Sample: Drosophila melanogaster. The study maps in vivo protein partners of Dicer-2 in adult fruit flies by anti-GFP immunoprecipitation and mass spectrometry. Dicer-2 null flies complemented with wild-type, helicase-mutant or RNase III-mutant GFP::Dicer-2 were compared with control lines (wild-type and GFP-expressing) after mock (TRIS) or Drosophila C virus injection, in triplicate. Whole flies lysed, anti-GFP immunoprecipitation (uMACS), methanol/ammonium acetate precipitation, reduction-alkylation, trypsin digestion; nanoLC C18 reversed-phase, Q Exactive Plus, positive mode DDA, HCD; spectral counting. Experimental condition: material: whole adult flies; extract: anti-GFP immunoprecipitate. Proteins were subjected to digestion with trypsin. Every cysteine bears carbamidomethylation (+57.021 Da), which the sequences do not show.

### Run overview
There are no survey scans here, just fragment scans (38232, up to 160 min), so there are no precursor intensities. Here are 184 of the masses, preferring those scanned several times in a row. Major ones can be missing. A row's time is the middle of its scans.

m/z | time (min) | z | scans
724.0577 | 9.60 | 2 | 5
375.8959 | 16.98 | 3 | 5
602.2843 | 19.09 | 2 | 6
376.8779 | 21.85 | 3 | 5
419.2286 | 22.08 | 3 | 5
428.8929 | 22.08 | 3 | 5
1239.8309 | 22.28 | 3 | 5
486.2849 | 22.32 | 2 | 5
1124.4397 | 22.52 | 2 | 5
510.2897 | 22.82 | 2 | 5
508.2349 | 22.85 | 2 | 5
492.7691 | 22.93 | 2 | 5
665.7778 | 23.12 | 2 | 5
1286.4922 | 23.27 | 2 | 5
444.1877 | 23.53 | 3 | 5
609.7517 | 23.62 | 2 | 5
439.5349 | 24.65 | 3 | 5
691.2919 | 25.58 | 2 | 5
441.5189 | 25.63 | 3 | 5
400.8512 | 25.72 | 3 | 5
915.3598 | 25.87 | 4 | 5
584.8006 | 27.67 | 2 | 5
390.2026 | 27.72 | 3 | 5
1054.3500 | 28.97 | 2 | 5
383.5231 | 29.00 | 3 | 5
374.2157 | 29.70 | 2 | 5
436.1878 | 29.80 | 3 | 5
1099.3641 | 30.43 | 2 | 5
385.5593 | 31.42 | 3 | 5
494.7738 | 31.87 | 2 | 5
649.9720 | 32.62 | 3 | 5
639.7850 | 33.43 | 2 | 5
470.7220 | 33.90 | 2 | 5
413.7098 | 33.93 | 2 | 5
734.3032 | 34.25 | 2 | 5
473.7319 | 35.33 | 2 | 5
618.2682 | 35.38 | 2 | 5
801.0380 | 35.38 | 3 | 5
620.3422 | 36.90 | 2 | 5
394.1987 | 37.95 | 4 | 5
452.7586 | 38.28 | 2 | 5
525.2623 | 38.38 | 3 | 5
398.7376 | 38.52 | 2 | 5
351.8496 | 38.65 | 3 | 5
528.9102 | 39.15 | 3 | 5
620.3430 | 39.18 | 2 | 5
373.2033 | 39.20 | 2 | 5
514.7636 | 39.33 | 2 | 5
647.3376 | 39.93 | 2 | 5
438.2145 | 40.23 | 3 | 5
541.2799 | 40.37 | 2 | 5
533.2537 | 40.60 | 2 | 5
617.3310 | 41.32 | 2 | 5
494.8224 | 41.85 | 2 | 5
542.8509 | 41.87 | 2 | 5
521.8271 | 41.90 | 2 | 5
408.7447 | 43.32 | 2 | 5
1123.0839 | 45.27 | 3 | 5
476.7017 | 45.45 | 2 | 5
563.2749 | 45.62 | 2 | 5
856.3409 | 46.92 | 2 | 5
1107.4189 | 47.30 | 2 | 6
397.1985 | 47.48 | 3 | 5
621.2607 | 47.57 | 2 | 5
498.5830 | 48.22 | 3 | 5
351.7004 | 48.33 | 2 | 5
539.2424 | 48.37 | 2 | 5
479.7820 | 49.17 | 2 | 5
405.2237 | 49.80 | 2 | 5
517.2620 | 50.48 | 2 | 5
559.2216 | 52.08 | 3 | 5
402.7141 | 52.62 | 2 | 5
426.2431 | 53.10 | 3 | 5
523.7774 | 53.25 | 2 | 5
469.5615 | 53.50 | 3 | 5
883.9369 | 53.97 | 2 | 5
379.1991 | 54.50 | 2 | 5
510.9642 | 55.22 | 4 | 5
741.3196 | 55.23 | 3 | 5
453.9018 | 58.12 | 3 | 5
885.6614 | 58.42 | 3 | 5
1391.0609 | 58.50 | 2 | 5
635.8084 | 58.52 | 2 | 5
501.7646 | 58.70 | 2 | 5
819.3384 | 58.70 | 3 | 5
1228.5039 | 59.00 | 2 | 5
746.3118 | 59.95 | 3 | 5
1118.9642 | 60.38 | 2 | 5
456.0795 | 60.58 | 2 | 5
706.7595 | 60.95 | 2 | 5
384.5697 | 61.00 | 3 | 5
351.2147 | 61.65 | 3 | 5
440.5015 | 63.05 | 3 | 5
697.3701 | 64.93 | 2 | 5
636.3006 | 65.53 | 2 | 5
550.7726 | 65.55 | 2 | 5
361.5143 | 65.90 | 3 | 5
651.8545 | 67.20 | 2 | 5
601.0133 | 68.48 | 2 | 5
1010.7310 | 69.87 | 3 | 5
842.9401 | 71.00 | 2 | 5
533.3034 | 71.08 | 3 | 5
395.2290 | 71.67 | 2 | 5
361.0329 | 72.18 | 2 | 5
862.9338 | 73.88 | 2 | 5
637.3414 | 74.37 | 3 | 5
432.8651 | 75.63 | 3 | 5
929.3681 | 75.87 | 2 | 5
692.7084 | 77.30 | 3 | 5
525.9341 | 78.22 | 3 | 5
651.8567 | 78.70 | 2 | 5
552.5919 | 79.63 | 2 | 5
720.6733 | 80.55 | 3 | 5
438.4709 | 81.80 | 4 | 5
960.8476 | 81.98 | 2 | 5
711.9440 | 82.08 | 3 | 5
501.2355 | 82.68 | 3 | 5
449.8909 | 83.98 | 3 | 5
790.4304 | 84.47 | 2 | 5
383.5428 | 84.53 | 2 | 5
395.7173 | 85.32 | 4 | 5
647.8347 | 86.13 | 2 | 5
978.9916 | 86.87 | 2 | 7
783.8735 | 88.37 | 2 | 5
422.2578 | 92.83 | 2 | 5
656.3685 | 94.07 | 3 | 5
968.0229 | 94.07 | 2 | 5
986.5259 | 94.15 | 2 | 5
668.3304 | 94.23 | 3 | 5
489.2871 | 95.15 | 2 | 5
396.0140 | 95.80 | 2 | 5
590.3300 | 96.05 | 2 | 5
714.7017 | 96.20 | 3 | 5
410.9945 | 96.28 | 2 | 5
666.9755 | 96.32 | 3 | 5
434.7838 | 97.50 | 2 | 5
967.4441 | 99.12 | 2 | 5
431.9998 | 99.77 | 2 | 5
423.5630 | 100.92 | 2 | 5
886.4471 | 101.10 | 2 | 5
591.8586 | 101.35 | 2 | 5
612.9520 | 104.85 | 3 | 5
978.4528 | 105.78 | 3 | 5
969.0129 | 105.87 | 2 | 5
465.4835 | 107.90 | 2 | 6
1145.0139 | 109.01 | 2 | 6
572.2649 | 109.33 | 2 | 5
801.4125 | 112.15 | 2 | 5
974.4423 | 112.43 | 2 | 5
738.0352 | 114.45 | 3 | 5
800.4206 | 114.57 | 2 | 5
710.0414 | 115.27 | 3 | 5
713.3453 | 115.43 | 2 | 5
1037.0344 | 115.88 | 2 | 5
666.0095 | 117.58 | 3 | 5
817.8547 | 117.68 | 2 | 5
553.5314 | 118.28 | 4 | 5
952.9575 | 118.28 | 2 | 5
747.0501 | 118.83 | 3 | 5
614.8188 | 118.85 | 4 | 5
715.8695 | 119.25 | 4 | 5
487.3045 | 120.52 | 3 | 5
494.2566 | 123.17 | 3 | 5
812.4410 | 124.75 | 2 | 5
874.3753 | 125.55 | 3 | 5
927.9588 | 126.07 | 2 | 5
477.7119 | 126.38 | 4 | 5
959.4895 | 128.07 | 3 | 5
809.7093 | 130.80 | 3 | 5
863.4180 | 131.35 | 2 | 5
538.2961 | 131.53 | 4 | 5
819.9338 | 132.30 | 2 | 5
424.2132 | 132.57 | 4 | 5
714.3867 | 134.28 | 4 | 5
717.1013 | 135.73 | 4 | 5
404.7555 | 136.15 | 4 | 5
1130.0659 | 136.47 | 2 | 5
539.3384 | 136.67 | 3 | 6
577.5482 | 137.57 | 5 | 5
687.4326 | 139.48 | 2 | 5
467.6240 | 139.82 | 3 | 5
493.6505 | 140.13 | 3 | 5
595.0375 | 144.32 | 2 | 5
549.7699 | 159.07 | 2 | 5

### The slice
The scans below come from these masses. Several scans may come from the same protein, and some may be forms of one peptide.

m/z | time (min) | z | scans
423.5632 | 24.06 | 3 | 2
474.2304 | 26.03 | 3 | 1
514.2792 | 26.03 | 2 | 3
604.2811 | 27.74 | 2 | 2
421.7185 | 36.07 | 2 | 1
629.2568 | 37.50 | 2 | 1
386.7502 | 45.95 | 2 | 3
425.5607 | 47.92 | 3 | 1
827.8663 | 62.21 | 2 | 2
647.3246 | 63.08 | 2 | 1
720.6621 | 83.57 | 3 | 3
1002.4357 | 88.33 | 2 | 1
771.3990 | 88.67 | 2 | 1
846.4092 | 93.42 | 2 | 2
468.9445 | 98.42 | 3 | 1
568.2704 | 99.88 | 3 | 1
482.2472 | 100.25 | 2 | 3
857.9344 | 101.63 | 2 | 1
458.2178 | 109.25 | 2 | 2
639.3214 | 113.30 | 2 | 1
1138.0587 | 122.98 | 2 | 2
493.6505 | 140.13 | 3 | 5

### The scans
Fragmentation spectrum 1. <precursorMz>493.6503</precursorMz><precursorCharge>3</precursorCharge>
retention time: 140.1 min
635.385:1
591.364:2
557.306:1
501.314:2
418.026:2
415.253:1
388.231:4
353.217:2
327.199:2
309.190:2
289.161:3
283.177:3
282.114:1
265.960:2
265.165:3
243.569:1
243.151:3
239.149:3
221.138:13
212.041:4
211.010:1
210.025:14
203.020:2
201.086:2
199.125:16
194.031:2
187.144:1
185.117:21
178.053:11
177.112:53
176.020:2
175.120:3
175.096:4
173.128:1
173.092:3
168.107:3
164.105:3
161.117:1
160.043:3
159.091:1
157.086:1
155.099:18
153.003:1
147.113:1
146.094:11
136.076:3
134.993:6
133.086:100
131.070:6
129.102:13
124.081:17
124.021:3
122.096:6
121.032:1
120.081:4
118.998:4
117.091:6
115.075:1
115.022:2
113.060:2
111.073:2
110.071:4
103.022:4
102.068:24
Peak labels: none
Proposed sequence: no peptide assigned

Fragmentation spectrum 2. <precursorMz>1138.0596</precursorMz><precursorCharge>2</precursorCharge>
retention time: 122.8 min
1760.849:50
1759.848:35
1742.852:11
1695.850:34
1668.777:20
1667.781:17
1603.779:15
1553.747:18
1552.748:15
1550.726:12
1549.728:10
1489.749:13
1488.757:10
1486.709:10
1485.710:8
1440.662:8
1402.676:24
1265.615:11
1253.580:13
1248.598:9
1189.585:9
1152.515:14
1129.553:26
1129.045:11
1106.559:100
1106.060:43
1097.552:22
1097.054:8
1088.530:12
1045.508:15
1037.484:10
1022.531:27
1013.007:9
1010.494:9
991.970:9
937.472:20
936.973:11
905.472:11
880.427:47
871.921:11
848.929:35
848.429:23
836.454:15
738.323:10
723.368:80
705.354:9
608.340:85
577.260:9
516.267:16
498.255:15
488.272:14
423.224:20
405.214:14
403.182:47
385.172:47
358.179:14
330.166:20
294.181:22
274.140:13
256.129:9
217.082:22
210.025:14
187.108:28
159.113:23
Peak labels: none
Proposed sequence: no reliable match

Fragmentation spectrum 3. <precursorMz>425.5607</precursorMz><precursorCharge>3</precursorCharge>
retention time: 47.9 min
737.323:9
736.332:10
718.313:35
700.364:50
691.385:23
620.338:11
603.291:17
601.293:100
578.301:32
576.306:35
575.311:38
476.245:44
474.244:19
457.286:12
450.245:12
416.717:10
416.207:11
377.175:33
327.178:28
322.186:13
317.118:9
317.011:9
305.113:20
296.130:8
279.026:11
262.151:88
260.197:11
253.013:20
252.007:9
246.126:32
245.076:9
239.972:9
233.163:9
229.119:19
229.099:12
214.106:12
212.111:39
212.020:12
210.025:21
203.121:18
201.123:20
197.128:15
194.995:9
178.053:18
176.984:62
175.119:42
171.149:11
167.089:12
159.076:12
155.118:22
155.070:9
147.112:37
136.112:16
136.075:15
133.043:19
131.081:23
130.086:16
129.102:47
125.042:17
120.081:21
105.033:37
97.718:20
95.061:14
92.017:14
Peak labels: 175.119 is y1, 262.151 is y2, 377.175 is y3, 476.245 is y4, 575.311 is y5, 601.293 is b5, 700.364 is b6, 120.081 is b2-NH3^2
Proposed sequence: VRTEDVVVDSR [very strong]

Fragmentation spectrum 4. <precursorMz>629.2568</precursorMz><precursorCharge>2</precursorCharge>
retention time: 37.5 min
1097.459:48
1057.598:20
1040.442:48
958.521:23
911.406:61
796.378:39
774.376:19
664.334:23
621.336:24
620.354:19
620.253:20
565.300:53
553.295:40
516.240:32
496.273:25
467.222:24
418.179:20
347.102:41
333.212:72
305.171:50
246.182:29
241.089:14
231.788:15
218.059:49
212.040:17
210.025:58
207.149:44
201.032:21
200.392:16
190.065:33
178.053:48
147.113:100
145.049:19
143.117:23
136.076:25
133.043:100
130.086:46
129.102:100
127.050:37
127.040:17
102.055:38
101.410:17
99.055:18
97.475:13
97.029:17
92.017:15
Peak labels: 147.113 is y1, 246.182 is y2, 333.212 is y3, 496.273 is y4, 553.295 is y5, 796.378 is y7, 911.406 is y8, 1040.442 is y9, 1097.459 is y10, 218.059 is b2, 347.102 is b3, 129.102 is y1-H2O, 130.086 is y1-NH3, 664.334 is y6-H2O, 133.043 is a1, 190.065 is a2, 620.253 is precursor-H2O^2, 102.055 is immonium E, 136.076 is immonium Y
Proposed sequence: CGEDNEGYSVK [very strong]

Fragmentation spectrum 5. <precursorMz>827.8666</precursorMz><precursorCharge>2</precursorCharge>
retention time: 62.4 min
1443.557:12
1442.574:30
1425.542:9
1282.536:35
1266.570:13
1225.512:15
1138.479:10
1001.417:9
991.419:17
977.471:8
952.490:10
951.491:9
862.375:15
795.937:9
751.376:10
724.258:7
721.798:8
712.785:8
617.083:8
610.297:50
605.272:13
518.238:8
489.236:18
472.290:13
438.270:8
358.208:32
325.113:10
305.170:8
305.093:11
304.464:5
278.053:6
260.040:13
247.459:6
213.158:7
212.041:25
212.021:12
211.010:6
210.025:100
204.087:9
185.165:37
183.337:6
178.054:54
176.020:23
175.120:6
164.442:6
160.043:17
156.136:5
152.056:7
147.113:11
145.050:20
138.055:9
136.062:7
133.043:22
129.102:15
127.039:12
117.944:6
Peak labels: 147.113 is y1, 358.208 is y3, 518.238 is y4, 605.272 is y5, 862.375 is y7, 991.419 is y8, 1138.479 is y9, 1225.512 is y10, 1282.536 is y11, 1442.574 is y12, 721.798 is y12^2, 213.158 is b2, 129.102 is y1-H2O, 1425.542 is y12-NH3, 712.785 is y12-H2O^2, 185.165 is a2, 305.093 is CGS internal, 133.043 is immonium C(cam)
Proposed sequence: VICGSFEEQSCPNK [very strong]

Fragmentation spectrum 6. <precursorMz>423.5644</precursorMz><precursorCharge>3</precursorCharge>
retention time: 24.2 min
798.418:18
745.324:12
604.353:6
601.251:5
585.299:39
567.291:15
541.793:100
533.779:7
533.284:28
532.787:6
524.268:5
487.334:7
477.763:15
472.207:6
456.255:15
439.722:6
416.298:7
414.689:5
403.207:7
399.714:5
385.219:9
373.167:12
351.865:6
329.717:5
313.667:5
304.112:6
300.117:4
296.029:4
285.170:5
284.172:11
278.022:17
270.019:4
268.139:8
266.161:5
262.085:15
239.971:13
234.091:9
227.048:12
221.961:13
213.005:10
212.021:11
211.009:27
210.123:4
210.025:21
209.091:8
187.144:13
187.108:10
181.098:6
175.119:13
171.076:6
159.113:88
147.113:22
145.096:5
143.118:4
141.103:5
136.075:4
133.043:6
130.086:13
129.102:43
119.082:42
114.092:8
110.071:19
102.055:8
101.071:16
Peak labels: 175.119 is y1, 403.207 is y3, 798.418 is y7, 399.714 is y7^2, 477.763 is y8^2, 541.793 is y9^2, 187.108 is b2, 533.284 is y9-NH3^2, 159.113 is a2, 101.071 is immonium Q
Proposed sequence: SVQRPQAVNNR [strong]

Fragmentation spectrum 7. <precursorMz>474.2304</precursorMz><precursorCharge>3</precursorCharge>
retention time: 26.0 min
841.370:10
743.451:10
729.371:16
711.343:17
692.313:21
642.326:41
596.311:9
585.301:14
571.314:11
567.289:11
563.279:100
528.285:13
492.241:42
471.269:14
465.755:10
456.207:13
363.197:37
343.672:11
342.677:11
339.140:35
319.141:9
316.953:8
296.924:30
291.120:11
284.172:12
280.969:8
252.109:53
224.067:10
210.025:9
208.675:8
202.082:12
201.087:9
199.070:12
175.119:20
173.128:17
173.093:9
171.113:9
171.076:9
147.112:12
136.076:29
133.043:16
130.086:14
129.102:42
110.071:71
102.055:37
Peak labels: 175.119 is y1, 363.197 is y3, 492.241 is y4, 563.279 is y5, 692.313 is y6, 471.269 is b5, 528.285 is b6, 642.326 is b7, 729.371 is b8, 711.343 is b8-H2O, 841.370 is b9-NH3, 102.055 is immonium E
Proposed sequence: GRGLSGNSEAETSR [very strong]

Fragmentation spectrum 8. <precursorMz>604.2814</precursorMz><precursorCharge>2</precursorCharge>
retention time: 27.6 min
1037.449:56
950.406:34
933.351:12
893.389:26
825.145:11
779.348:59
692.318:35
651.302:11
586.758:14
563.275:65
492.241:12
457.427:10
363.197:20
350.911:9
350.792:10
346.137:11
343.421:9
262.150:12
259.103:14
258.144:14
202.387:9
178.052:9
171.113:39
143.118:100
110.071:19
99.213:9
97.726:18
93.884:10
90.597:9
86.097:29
Against scan 7, this peptide measures about 213.12 Da lighter. The peaks in common include scan 7's y3, y4, y5 and y6. Shifted by that mass: scan 7's b5 to 258.144 (b3 here).
Peak labels: 262.150 is y2, 363.197 is y3, 492.241 is y4, 563.275 is y5, 692.318 is y6, 779.348 is y7, 893.389 is y8, 950.406 is y9, 1037.449 is y10, 171.113 is b2, 258.144 is b3, 143.118 is a2, 259.103 is SGN internal, 346.137 is SGNS internal, 86.097 is immonium L/I
Proposed sequence: GLSGNSEAETSR [very strong]

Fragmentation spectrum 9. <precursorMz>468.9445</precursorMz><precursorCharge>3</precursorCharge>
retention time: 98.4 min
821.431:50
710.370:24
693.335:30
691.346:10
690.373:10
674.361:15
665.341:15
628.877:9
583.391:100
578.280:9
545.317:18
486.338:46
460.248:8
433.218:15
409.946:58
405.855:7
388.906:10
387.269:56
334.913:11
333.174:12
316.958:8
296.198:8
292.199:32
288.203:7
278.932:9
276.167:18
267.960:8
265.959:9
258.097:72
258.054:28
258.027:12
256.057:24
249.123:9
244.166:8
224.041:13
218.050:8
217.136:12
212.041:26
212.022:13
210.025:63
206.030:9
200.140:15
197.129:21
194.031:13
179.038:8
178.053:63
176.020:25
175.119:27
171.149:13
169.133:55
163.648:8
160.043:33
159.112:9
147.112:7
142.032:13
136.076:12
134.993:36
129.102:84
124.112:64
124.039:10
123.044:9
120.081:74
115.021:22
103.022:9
Peak labels: 175.119 is y1, 288.203 is y2, 387.269 is y3, 486.338 is y4, 583.391 is y5, 292.199 is y5^2, 628.877 is y10^2, 433.218 is b3, 693.335 is b5, 821.431 is b6, 249.123 is a2, 665.341 is a5, 296.198 is PVV internal, 545.317 is RPYK internal, 120.081 is immonium F, 136.076 is immonium Y
Proposed sequence: FERPYKPVVIR picked at isotope +1 [very strong]

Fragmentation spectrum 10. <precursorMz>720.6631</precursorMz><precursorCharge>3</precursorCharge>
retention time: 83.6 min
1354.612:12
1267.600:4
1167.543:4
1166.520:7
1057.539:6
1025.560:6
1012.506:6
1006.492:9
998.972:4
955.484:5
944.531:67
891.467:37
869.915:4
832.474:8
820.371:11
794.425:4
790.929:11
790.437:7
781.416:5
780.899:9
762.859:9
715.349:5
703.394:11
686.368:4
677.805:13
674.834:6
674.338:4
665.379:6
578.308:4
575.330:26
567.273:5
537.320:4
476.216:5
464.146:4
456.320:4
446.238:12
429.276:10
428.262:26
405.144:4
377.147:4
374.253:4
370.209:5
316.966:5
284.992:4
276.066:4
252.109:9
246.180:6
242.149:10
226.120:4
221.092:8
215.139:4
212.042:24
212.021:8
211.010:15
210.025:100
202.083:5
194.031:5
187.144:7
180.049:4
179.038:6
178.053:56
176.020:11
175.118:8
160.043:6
Peak labels: 175.118 is y1, 374.253 is y3, 537.320 is y4, 665.379 is y5, 794.425 is y6, 891.467 is y7, 446.238 is y7^2, 1006.492 is y8, 1166.520 is y9, 1354.612 is y11, 677.805 is y11^2, 762.859 is y13^2, 820.371 is y14^2, 869.915 is y15^2, 998.972 is y18^2, 221.092 is b2, 405.144 is b4-NH3, 464.146 is STCD internal
Proposed sequence: YGSNVDGISTCDPEQYAKR [very strong]

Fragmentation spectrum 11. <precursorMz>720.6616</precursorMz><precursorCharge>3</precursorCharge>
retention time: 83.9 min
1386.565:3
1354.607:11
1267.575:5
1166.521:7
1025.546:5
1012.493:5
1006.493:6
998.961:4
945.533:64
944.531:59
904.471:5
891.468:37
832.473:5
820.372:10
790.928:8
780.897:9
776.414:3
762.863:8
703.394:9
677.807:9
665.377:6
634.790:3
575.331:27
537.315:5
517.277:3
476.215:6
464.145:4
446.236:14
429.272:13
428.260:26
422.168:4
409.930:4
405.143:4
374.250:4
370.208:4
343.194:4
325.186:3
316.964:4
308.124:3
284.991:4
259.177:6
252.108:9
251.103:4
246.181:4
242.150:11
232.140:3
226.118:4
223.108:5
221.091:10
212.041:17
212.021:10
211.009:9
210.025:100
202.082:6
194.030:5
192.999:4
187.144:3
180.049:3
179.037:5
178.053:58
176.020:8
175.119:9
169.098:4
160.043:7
The same precursor as scan 10 and at about the same time. The peaks in common include scan 10's y7^2, y8, y9, y11, y11^2, y13^2, y14^2 and y18^2.
Peak labels: 175.119 is y1, 374.250 is y3, 537.315 is y4, 665.377 is y5, 891.468 is y7, 446.236 is y7^2, 1006.493 is y8, 1166.521 is y9, 1267.575 is y10, 1354.607 is y11, 677.807 is y11^2, 762.863 is y13^2, 820.372 is y14^2, 998.961 is y18^2, 221.091 is b2, 308.124 is b3, 422.168 is b4, 776.414 is y6-H2O, 405.143 is b4-NH3, 464.145 is STCD internal
Proposed sequence: YGSNVDGISTCDPEQYAKR [very strong]

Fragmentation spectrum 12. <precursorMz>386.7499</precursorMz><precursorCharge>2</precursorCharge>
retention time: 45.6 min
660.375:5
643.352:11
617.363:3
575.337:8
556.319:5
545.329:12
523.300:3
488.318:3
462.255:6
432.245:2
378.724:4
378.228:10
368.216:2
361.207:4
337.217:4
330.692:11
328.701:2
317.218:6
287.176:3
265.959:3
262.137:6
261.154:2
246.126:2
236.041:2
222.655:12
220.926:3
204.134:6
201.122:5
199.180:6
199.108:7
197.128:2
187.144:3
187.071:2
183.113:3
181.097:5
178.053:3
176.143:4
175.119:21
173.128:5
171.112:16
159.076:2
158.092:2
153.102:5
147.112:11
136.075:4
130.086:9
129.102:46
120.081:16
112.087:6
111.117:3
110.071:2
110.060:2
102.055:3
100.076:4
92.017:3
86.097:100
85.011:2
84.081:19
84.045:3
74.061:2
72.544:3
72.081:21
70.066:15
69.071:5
Peak labels: 147.112 is y1, 204.134 is y2, 317.218 is y3, 432.245 is y4, 545.329 is y5, 337.217 is y6^2, 129.102 is y1-H2O, 130.086 is y1-NH3, 328.701 is y6-NH3^2, 72.081 is immonium V, 84.081 is immonium K-NH3, 86.097 is immonium L/I
Proposed sequence: VKLDIGK [very strong]

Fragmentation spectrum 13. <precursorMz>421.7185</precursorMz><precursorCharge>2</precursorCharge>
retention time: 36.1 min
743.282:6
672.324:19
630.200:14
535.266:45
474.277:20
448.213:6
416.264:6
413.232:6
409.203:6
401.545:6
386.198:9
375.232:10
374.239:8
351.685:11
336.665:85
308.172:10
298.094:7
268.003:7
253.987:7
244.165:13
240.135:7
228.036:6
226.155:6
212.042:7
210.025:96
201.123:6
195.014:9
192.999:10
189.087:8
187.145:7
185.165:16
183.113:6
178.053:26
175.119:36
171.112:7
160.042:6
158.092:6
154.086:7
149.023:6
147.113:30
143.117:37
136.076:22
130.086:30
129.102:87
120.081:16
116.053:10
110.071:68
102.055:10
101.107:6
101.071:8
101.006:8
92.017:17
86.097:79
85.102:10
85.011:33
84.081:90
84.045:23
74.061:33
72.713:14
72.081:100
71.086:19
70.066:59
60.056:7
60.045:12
Peak labels: none
Proposed sequence: unknown

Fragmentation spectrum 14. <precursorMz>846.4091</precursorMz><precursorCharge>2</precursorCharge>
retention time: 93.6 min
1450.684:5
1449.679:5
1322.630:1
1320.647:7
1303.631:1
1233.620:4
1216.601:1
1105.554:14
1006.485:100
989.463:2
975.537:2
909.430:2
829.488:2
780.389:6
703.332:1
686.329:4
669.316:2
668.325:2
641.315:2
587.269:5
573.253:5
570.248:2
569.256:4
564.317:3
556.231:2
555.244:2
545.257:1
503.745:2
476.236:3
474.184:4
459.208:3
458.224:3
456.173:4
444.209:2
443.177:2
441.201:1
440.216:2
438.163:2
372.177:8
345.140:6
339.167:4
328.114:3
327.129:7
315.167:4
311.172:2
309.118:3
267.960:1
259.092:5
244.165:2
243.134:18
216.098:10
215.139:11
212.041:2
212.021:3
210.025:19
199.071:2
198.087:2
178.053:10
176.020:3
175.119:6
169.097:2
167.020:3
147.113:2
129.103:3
Peak labels: 175.119 is y1, 564.317 is y4, 780.389 is y6, 909.430 is y7, 1006.485 is y8, 503.745 is y8^2, 1105.554 is y9, 1233.620 is y10, 1320.647 is y11, 1449.679 is y12, 243.134 is b2, 372.177 is b3, 459.208 is b4, 587.269 is b5, 686.329 is b6, 989.463 is y8-NH3, 1303.631 is y11-NH3, 441.201 is b4-H2O, 569.256 is b5-H2O, 570.248 is b5-NH3, 668.325 is b6-H2O, 669.316 is b6-NH3, 215.139 is a2, 198.087 is SQ-H2O internal, 216.098 is SQ internal, 259.092 is EE internal, 315.167 is SQV internal, 327.129 is ESQ-H2O internal, 345.140 is ESQ internal, 443.177 is PESE internal, 444.209 is ESQV internal, 474.184 is EESQ internal, 703.332 is PESEFI internal, 1450.684 is y12 M+1
Proposed sequence: IEESQVPESEFIER [very strong]

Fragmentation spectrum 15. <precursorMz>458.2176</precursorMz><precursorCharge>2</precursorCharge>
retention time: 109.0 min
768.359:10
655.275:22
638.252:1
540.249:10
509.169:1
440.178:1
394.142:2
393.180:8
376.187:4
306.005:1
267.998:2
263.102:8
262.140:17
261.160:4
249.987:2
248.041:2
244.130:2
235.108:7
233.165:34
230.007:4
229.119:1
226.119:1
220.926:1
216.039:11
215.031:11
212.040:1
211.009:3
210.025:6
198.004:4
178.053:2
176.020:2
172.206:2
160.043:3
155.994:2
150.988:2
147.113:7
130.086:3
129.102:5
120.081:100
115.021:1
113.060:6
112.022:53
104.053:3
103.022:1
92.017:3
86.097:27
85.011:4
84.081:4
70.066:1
Peak labels: 147.113 is y1, 262.140 is y2, 393.180 is y3, 540.249 is y4, 655.275 is y5, 768.359 is y6, 261.160 is b2, 376.187 is b3, 129.102 is y1-H2O, 130.086 is y1-NH3, 244.130 is y2-H2O, 638.252 is y5-NH3, 233.165 is a2, 229.119 is LD internal, 235.108 is DF-CO internal, 263.102 is DF internal, 394.142 is DFM internal, 509.169 is DFMD internal, 84.081 is immonium K-NH3, 86.097 is immonium L/I, 104.053 is immonium M, 120.081 is immonium F
Proposed sequence: FLDFMDK [very strong]

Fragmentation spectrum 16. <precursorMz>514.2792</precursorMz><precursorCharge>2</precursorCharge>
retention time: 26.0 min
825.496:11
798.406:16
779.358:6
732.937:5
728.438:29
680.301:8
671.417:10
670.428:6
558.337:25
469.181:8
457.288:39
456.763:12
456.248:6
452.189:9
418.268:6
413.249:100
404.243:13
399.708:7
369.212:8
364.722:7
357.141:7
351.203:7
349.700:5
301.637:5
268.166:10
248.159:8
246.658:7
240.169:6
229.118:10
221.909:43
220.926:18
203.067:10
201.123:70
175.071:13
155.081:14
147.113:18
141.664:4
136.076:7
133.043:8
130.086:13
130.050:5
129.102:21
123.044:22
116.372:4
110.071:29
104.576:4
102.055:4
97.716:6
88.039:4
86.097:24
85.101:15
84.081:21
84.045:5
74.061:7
Peak labels: 147.113 is y1, 457.288 is y4, 558.337 is y5, 671.417 is y6, 728.438 is y7, 364.722 is y7^2, 825.496 is y8, 413.249 is y8^2, 456.763 is y9^2, 203.067 is b2, 357.141 is b4, 129.102 is y1-H2O, 130.086 is y1-NH3, 404.243 is y8-H2O^2, 88.039 is a1, 175.071 is a2, 155.081 is PG internal, 268.166 is PGL internal, 369.212 is PGLT internal, 74.061 is immonium T, 84.081 is immonium K-NH3, 86.097 is immonium L/I
Proposed sequence: DSPGLTPGRK [very strong]

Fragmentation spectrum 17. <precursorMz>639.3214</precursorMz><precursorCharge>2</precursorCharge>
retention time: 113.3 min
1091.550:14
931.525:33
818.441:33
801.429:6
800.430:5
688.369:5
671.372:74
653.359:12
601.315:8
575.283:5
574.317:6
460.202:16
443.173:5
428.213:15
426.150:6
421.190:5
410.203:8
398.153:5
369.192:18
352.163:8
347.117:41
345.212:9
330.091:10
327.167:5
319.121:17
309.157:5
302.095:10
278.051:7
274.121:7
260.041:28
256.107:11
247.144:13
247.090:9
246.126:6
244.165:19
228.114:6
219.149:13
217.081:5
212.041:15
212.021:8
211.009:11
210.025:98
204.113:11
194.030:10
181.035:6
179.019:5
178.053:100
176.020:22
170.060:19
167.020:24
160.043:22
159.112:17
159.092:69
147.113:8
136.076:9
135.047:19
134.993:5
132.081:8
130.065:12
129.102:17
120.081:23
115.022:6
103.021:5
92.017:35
Peak labels: 147.113 is y1, 244.165 is y2, 345.212 is y3, 574.317 is y5, 671.372 is y6, 818.441 is y7, 931.525 is y8, 1091.550 is y9, 347.117 is b2, 460.202 is b3, 129.102 is y1-H2O, 653.359 is y6-H2O, 800.430 is y7-H2O, 319.121 is a2, 309.157 is PTQ-H2O internal, 327.167 is PTQ internal, 421.190 is CLF internal, 428.213 is PTQT internal, 120.081 is immonium F, 159.092 is immonium W
Proposed sequence: WCLFPTQTPK [very strong]

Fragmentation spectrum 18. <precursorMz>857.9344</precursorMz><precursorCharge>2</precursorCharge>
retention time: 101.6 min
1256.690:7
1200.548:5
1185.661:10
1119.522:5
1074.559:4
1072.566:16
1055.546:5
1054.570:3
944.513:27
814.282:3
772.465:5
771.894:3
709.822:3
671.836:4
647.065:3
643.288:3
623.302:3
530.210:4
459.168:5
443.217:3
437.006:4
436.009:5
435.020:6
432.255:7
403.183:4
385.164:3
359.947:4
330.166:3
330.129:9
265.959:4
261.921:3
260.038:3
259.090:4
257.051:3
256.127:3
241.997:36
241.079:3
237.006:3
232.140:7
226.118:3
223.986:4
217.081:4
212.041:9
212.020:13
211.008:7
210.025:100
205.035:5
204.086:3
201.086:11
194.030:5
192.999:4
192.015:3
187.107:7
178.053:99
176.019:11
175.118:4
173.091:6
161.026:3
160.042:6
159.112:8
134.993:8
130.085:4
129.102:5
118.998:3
Peak labels: 175.118 is y1, 232.140 is y2, 432.255 is y4, 772.465 is y7, 944.513 is y9, 1072.566 is y10, 1185.661 is y11, 1256.690 is y12, 201.086 is b2, 330.129 is b3, 459.168 is b4, 530.210 is b5, 643.288 is b6, 1054.570 is y10-H2O, 1055.546 is y10-NH3, 173.091 is a2
Proposed sequence: AEEEALQGDNILTVGR [very strong]

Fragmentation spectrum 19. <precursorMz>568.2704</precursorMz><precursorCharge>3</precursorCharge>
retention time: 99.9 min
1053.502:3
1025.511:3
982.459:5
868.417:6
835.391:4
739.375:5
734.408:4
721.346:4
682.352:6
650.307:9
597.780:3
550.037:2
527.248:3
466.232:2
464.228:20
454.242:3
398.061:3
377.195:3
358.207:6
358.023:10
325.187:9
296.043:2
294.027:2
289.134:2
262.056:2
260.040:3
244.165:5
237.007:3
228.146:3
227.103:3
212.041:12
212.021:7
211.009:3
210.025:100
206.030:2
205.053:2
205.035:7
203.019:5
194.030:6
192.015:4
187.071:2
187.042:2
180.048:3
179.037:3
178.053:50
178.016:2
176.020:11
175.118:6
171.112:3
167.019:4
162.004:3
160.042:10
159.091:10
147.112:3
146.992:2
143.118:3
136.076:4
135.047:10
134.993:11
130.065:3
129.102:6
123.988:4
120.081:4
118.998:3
Peak labels: 175.118 is y1, 377.195 is y3, 464.228 is y4, 650.307 is y5, 721.346 is y6, 835.391 is y7, 228.146 is b2, 454.242 is b4, 682.352 is b6, 739.375 is b7, 868.417 is b8, 982.459 is b9, 1053.502 is b10, 527.248 is b10^2, 289.134 is y2-NH3, 159.091 is immonium W
Proposed sequence: ARPELDGENAWSAMR [very strong]

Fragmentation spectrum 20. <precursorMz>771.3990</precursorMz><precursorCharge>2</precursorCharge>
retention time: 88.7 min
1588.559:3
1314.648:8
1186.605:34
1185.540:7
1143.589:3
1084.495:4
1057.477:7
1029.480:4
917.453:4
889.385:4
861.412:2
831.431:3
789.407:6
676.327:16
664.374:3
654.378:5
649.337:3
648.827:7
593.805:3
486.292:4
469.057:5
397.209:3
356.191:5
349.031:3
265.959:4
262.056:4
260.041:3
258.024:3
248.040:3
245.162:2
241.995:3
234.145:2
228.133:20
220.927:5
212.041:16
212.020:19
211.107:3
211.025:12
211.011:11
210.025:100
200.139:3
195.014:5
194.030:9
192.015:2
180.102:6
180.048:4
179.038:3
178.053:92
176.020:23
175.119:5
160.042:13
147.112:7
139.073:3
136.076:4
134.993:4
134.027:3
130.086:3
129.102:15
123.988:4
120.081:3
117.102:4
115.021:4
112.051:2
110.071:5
Peak labels: none
Proposed sequence: not identified

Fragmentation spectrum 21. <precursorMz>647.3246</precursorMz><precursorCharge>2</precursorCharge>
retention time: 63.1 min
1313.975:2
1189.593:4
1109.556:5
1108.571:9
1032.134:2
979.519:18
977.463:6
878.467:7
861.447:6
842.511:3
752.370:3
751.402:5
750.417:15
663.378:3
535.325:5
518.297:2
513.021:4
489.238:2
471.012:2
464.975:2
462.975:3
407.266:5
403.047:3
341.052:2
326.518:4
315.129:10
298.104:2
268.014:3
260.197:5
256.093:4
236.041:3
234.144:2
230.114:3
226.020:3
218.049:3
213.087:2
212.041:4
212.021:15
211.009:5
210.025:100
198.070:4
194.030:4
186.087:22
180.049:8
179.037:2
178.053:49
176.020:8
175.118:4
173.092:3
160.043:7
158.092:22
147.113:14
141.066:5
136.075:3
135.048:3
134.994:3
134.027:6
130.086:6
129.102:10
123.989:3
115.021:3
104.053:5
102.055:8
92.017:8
Peak labels: 147.113 is y1, 260.197 is y2, 407.266 is y3, 535.325 is y4, 663.378 is y5, 750.417 is y6, 878.467 is y7, 979.519 is y8, 1108.571 is y9, 186.087 is b2, 315.129 is b3, 129.102 is y1-H2O, 130.086 is y1-NH3, 518.297 is y4-NH3, 861.447 is y7-NH3, 298.104 is b3-NH3, 158.092 is a2, 102.055 is immonium E
Proposed sequence: NAETQSQQFLK [very strong]

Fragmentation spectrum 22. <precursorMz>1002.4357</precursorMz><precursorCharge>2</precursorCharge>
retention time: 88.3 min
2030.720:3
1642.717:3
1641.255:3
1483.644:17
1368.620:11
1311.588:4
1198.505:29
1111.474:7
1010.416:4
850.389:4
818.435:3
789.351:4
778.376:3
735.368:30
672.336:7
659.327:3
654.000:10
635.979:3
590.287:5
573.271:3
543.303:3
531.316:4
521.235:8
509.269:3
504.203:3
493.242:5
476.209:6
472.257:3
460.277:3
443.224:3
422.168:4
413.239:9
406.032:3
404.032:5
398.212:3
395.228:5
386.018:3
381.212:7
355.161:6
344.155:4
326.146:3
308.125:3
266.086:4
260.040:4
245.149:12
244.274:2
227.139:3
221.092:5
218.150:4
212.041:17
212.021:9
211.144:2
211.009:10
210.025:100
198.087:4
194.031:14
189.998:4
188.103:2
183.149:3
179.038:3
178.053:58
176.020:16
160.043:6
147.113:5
Compared with scan 11, the neutral mass is about 156.11 Da lighter. Recurring here: scan 11's b2, b3 and b4. Moved by the same mass: that scan's y3 to 218.150 (y2 here), y4 to 381.212 (y3 here), y5 to 509.269 (y4 here), y7 to 735.368 (y6 here), y8 to 850.389 (y7 here).
Peak labels: 147.113 is y1, 218.150 is y2, 381.212 is y3, 509.269 is y4, 735.368 is y6, 850.389 is y7, 1010.416 is y8, 1111.474 is y9, 1198.505 is y10, 1311.588 is y11, 1368.620 is y12, 1483.644 is y13, 221.092 is b2, 308.125 is b3, 422.168 is b4, 521.235 is b5, 493.242 is a5, 355.161 is PEQ internal
Proposed sequence: YGSNVDGISTCDPEQYAK [very strong]

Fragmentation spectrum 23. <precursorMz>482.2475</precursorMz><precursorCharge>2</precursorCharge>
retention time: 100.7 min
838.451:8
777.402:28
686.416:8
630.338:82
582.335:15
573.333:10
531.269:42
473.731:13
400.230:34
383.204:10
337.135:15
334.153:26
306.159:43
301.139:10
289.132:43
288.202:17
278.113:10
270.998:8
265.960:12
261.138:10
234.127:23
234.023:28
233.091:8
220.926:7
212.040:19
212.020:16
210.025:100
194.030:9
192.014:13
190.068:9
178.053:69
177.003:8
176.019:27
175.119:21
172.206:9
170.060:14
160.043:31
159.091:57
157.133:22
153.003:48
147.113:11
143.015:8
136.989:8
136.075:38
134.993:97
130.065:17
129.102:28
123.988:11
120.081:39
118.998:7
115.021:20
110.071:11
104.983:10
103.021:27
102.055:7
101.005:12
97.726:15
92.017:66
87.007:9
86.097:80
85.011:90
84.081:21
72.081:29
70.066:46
Peak labels: 175.119 is y1, 400.230 is y4, 531.269 is y5, 630.338 is y6, 777.402 is y7, 334.153 is b2, 383.204 is y4-NH3, 306.159 is a2, 473.731 is precursor-NH3^2, 70.066 is immonium P, 72.081 is immonium V, 120.081 is immonium F, 159.091 is immonium W
Proposed sequence: WFVMGPAR [very strong]

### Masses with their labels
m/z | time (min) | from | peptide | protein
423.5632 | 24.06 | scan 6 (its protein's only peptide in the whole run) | SVQRPQAVNNR | Uncharacterized protein, isoform D (Q9W1Q4) (rests on one peptide)
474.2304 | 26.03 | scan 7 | GRGLSGNSEAETSR | AP-2mu
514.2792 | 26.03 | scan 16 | DSPGLTPGRK | Mcad
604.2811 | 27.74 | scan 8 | GLSGNSEAETSR | AP-2mu
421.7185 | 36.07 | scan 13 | not assigned | -
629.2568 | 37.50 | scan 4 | CGEDNEGYSVK | JMJD6
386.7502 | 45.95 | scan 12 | VKLDIGK | PIP4K
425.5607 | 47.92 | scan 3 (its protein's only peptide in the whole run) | VRTEDVVVDSR | Nopp140 (rests on one peptide)
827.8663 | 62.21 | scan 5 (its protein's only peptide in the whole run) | VICGSFEEQSCPNK | GH09427p (Q7JWE2) (rests on one peptide)
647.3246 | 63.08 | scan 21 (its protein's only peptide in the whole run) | NAETQSQQFLK | MED11 (rests on one peptide)
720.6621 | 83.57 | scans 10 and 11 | YGSNVDGISTCDPEQYAKR | PIP4K
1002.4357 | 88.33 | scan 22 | YGSNVDGISTCDPEQYAK | PIP4K
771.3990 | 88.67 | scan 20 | not assigned | -
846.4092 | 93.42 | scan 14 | IEESQVPESEFIER | JMJD6
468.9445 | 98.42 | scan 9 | FERPYKPVVIR picked at isotope +1 | JMJD6
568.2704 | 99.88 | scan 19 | ARPELDGENAWSAMR | JMJD6
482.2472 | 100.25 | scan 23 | WFVMGPAR | JMJD6
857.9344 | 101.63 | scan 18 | AEEEALQGDNILTVGR | PIP4K
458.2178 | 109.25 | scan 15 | FLDFMDK | PIP4K
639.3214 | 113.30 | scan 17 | WCLFPTQTPK | JMJD6
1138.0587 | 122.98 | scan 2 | not assigned | -
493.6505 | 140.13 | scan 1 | not assigned | -

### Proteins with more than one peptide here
- Scans 4, 9, 14, 17, 19 and 23: 6 peptides of Bifunctional arginine demethylase and lysyl-hydroxylase JMJD6 (JMJD6, Q9VD28). These scans cover residues 22-36, 54-78, 106-116, 179-186 and 211-220 of its 408 residues.
- Scans 7 and 8: 2 peptides of Adaptor protein complex 2, mu subunit, isoform A (AP-2mu, O62530). These scans cover residues 224-237 of its 437 residues.
- Scans 10, 11, 12, 15, 18 and 22: 5 peptides of Phosphatidylinositol 5-phosphate 4-kinase, isoform A (PIP4K, Q8SXX1). These scans cover residues 241-247, 284-299 and 376-401 of its 404 residues.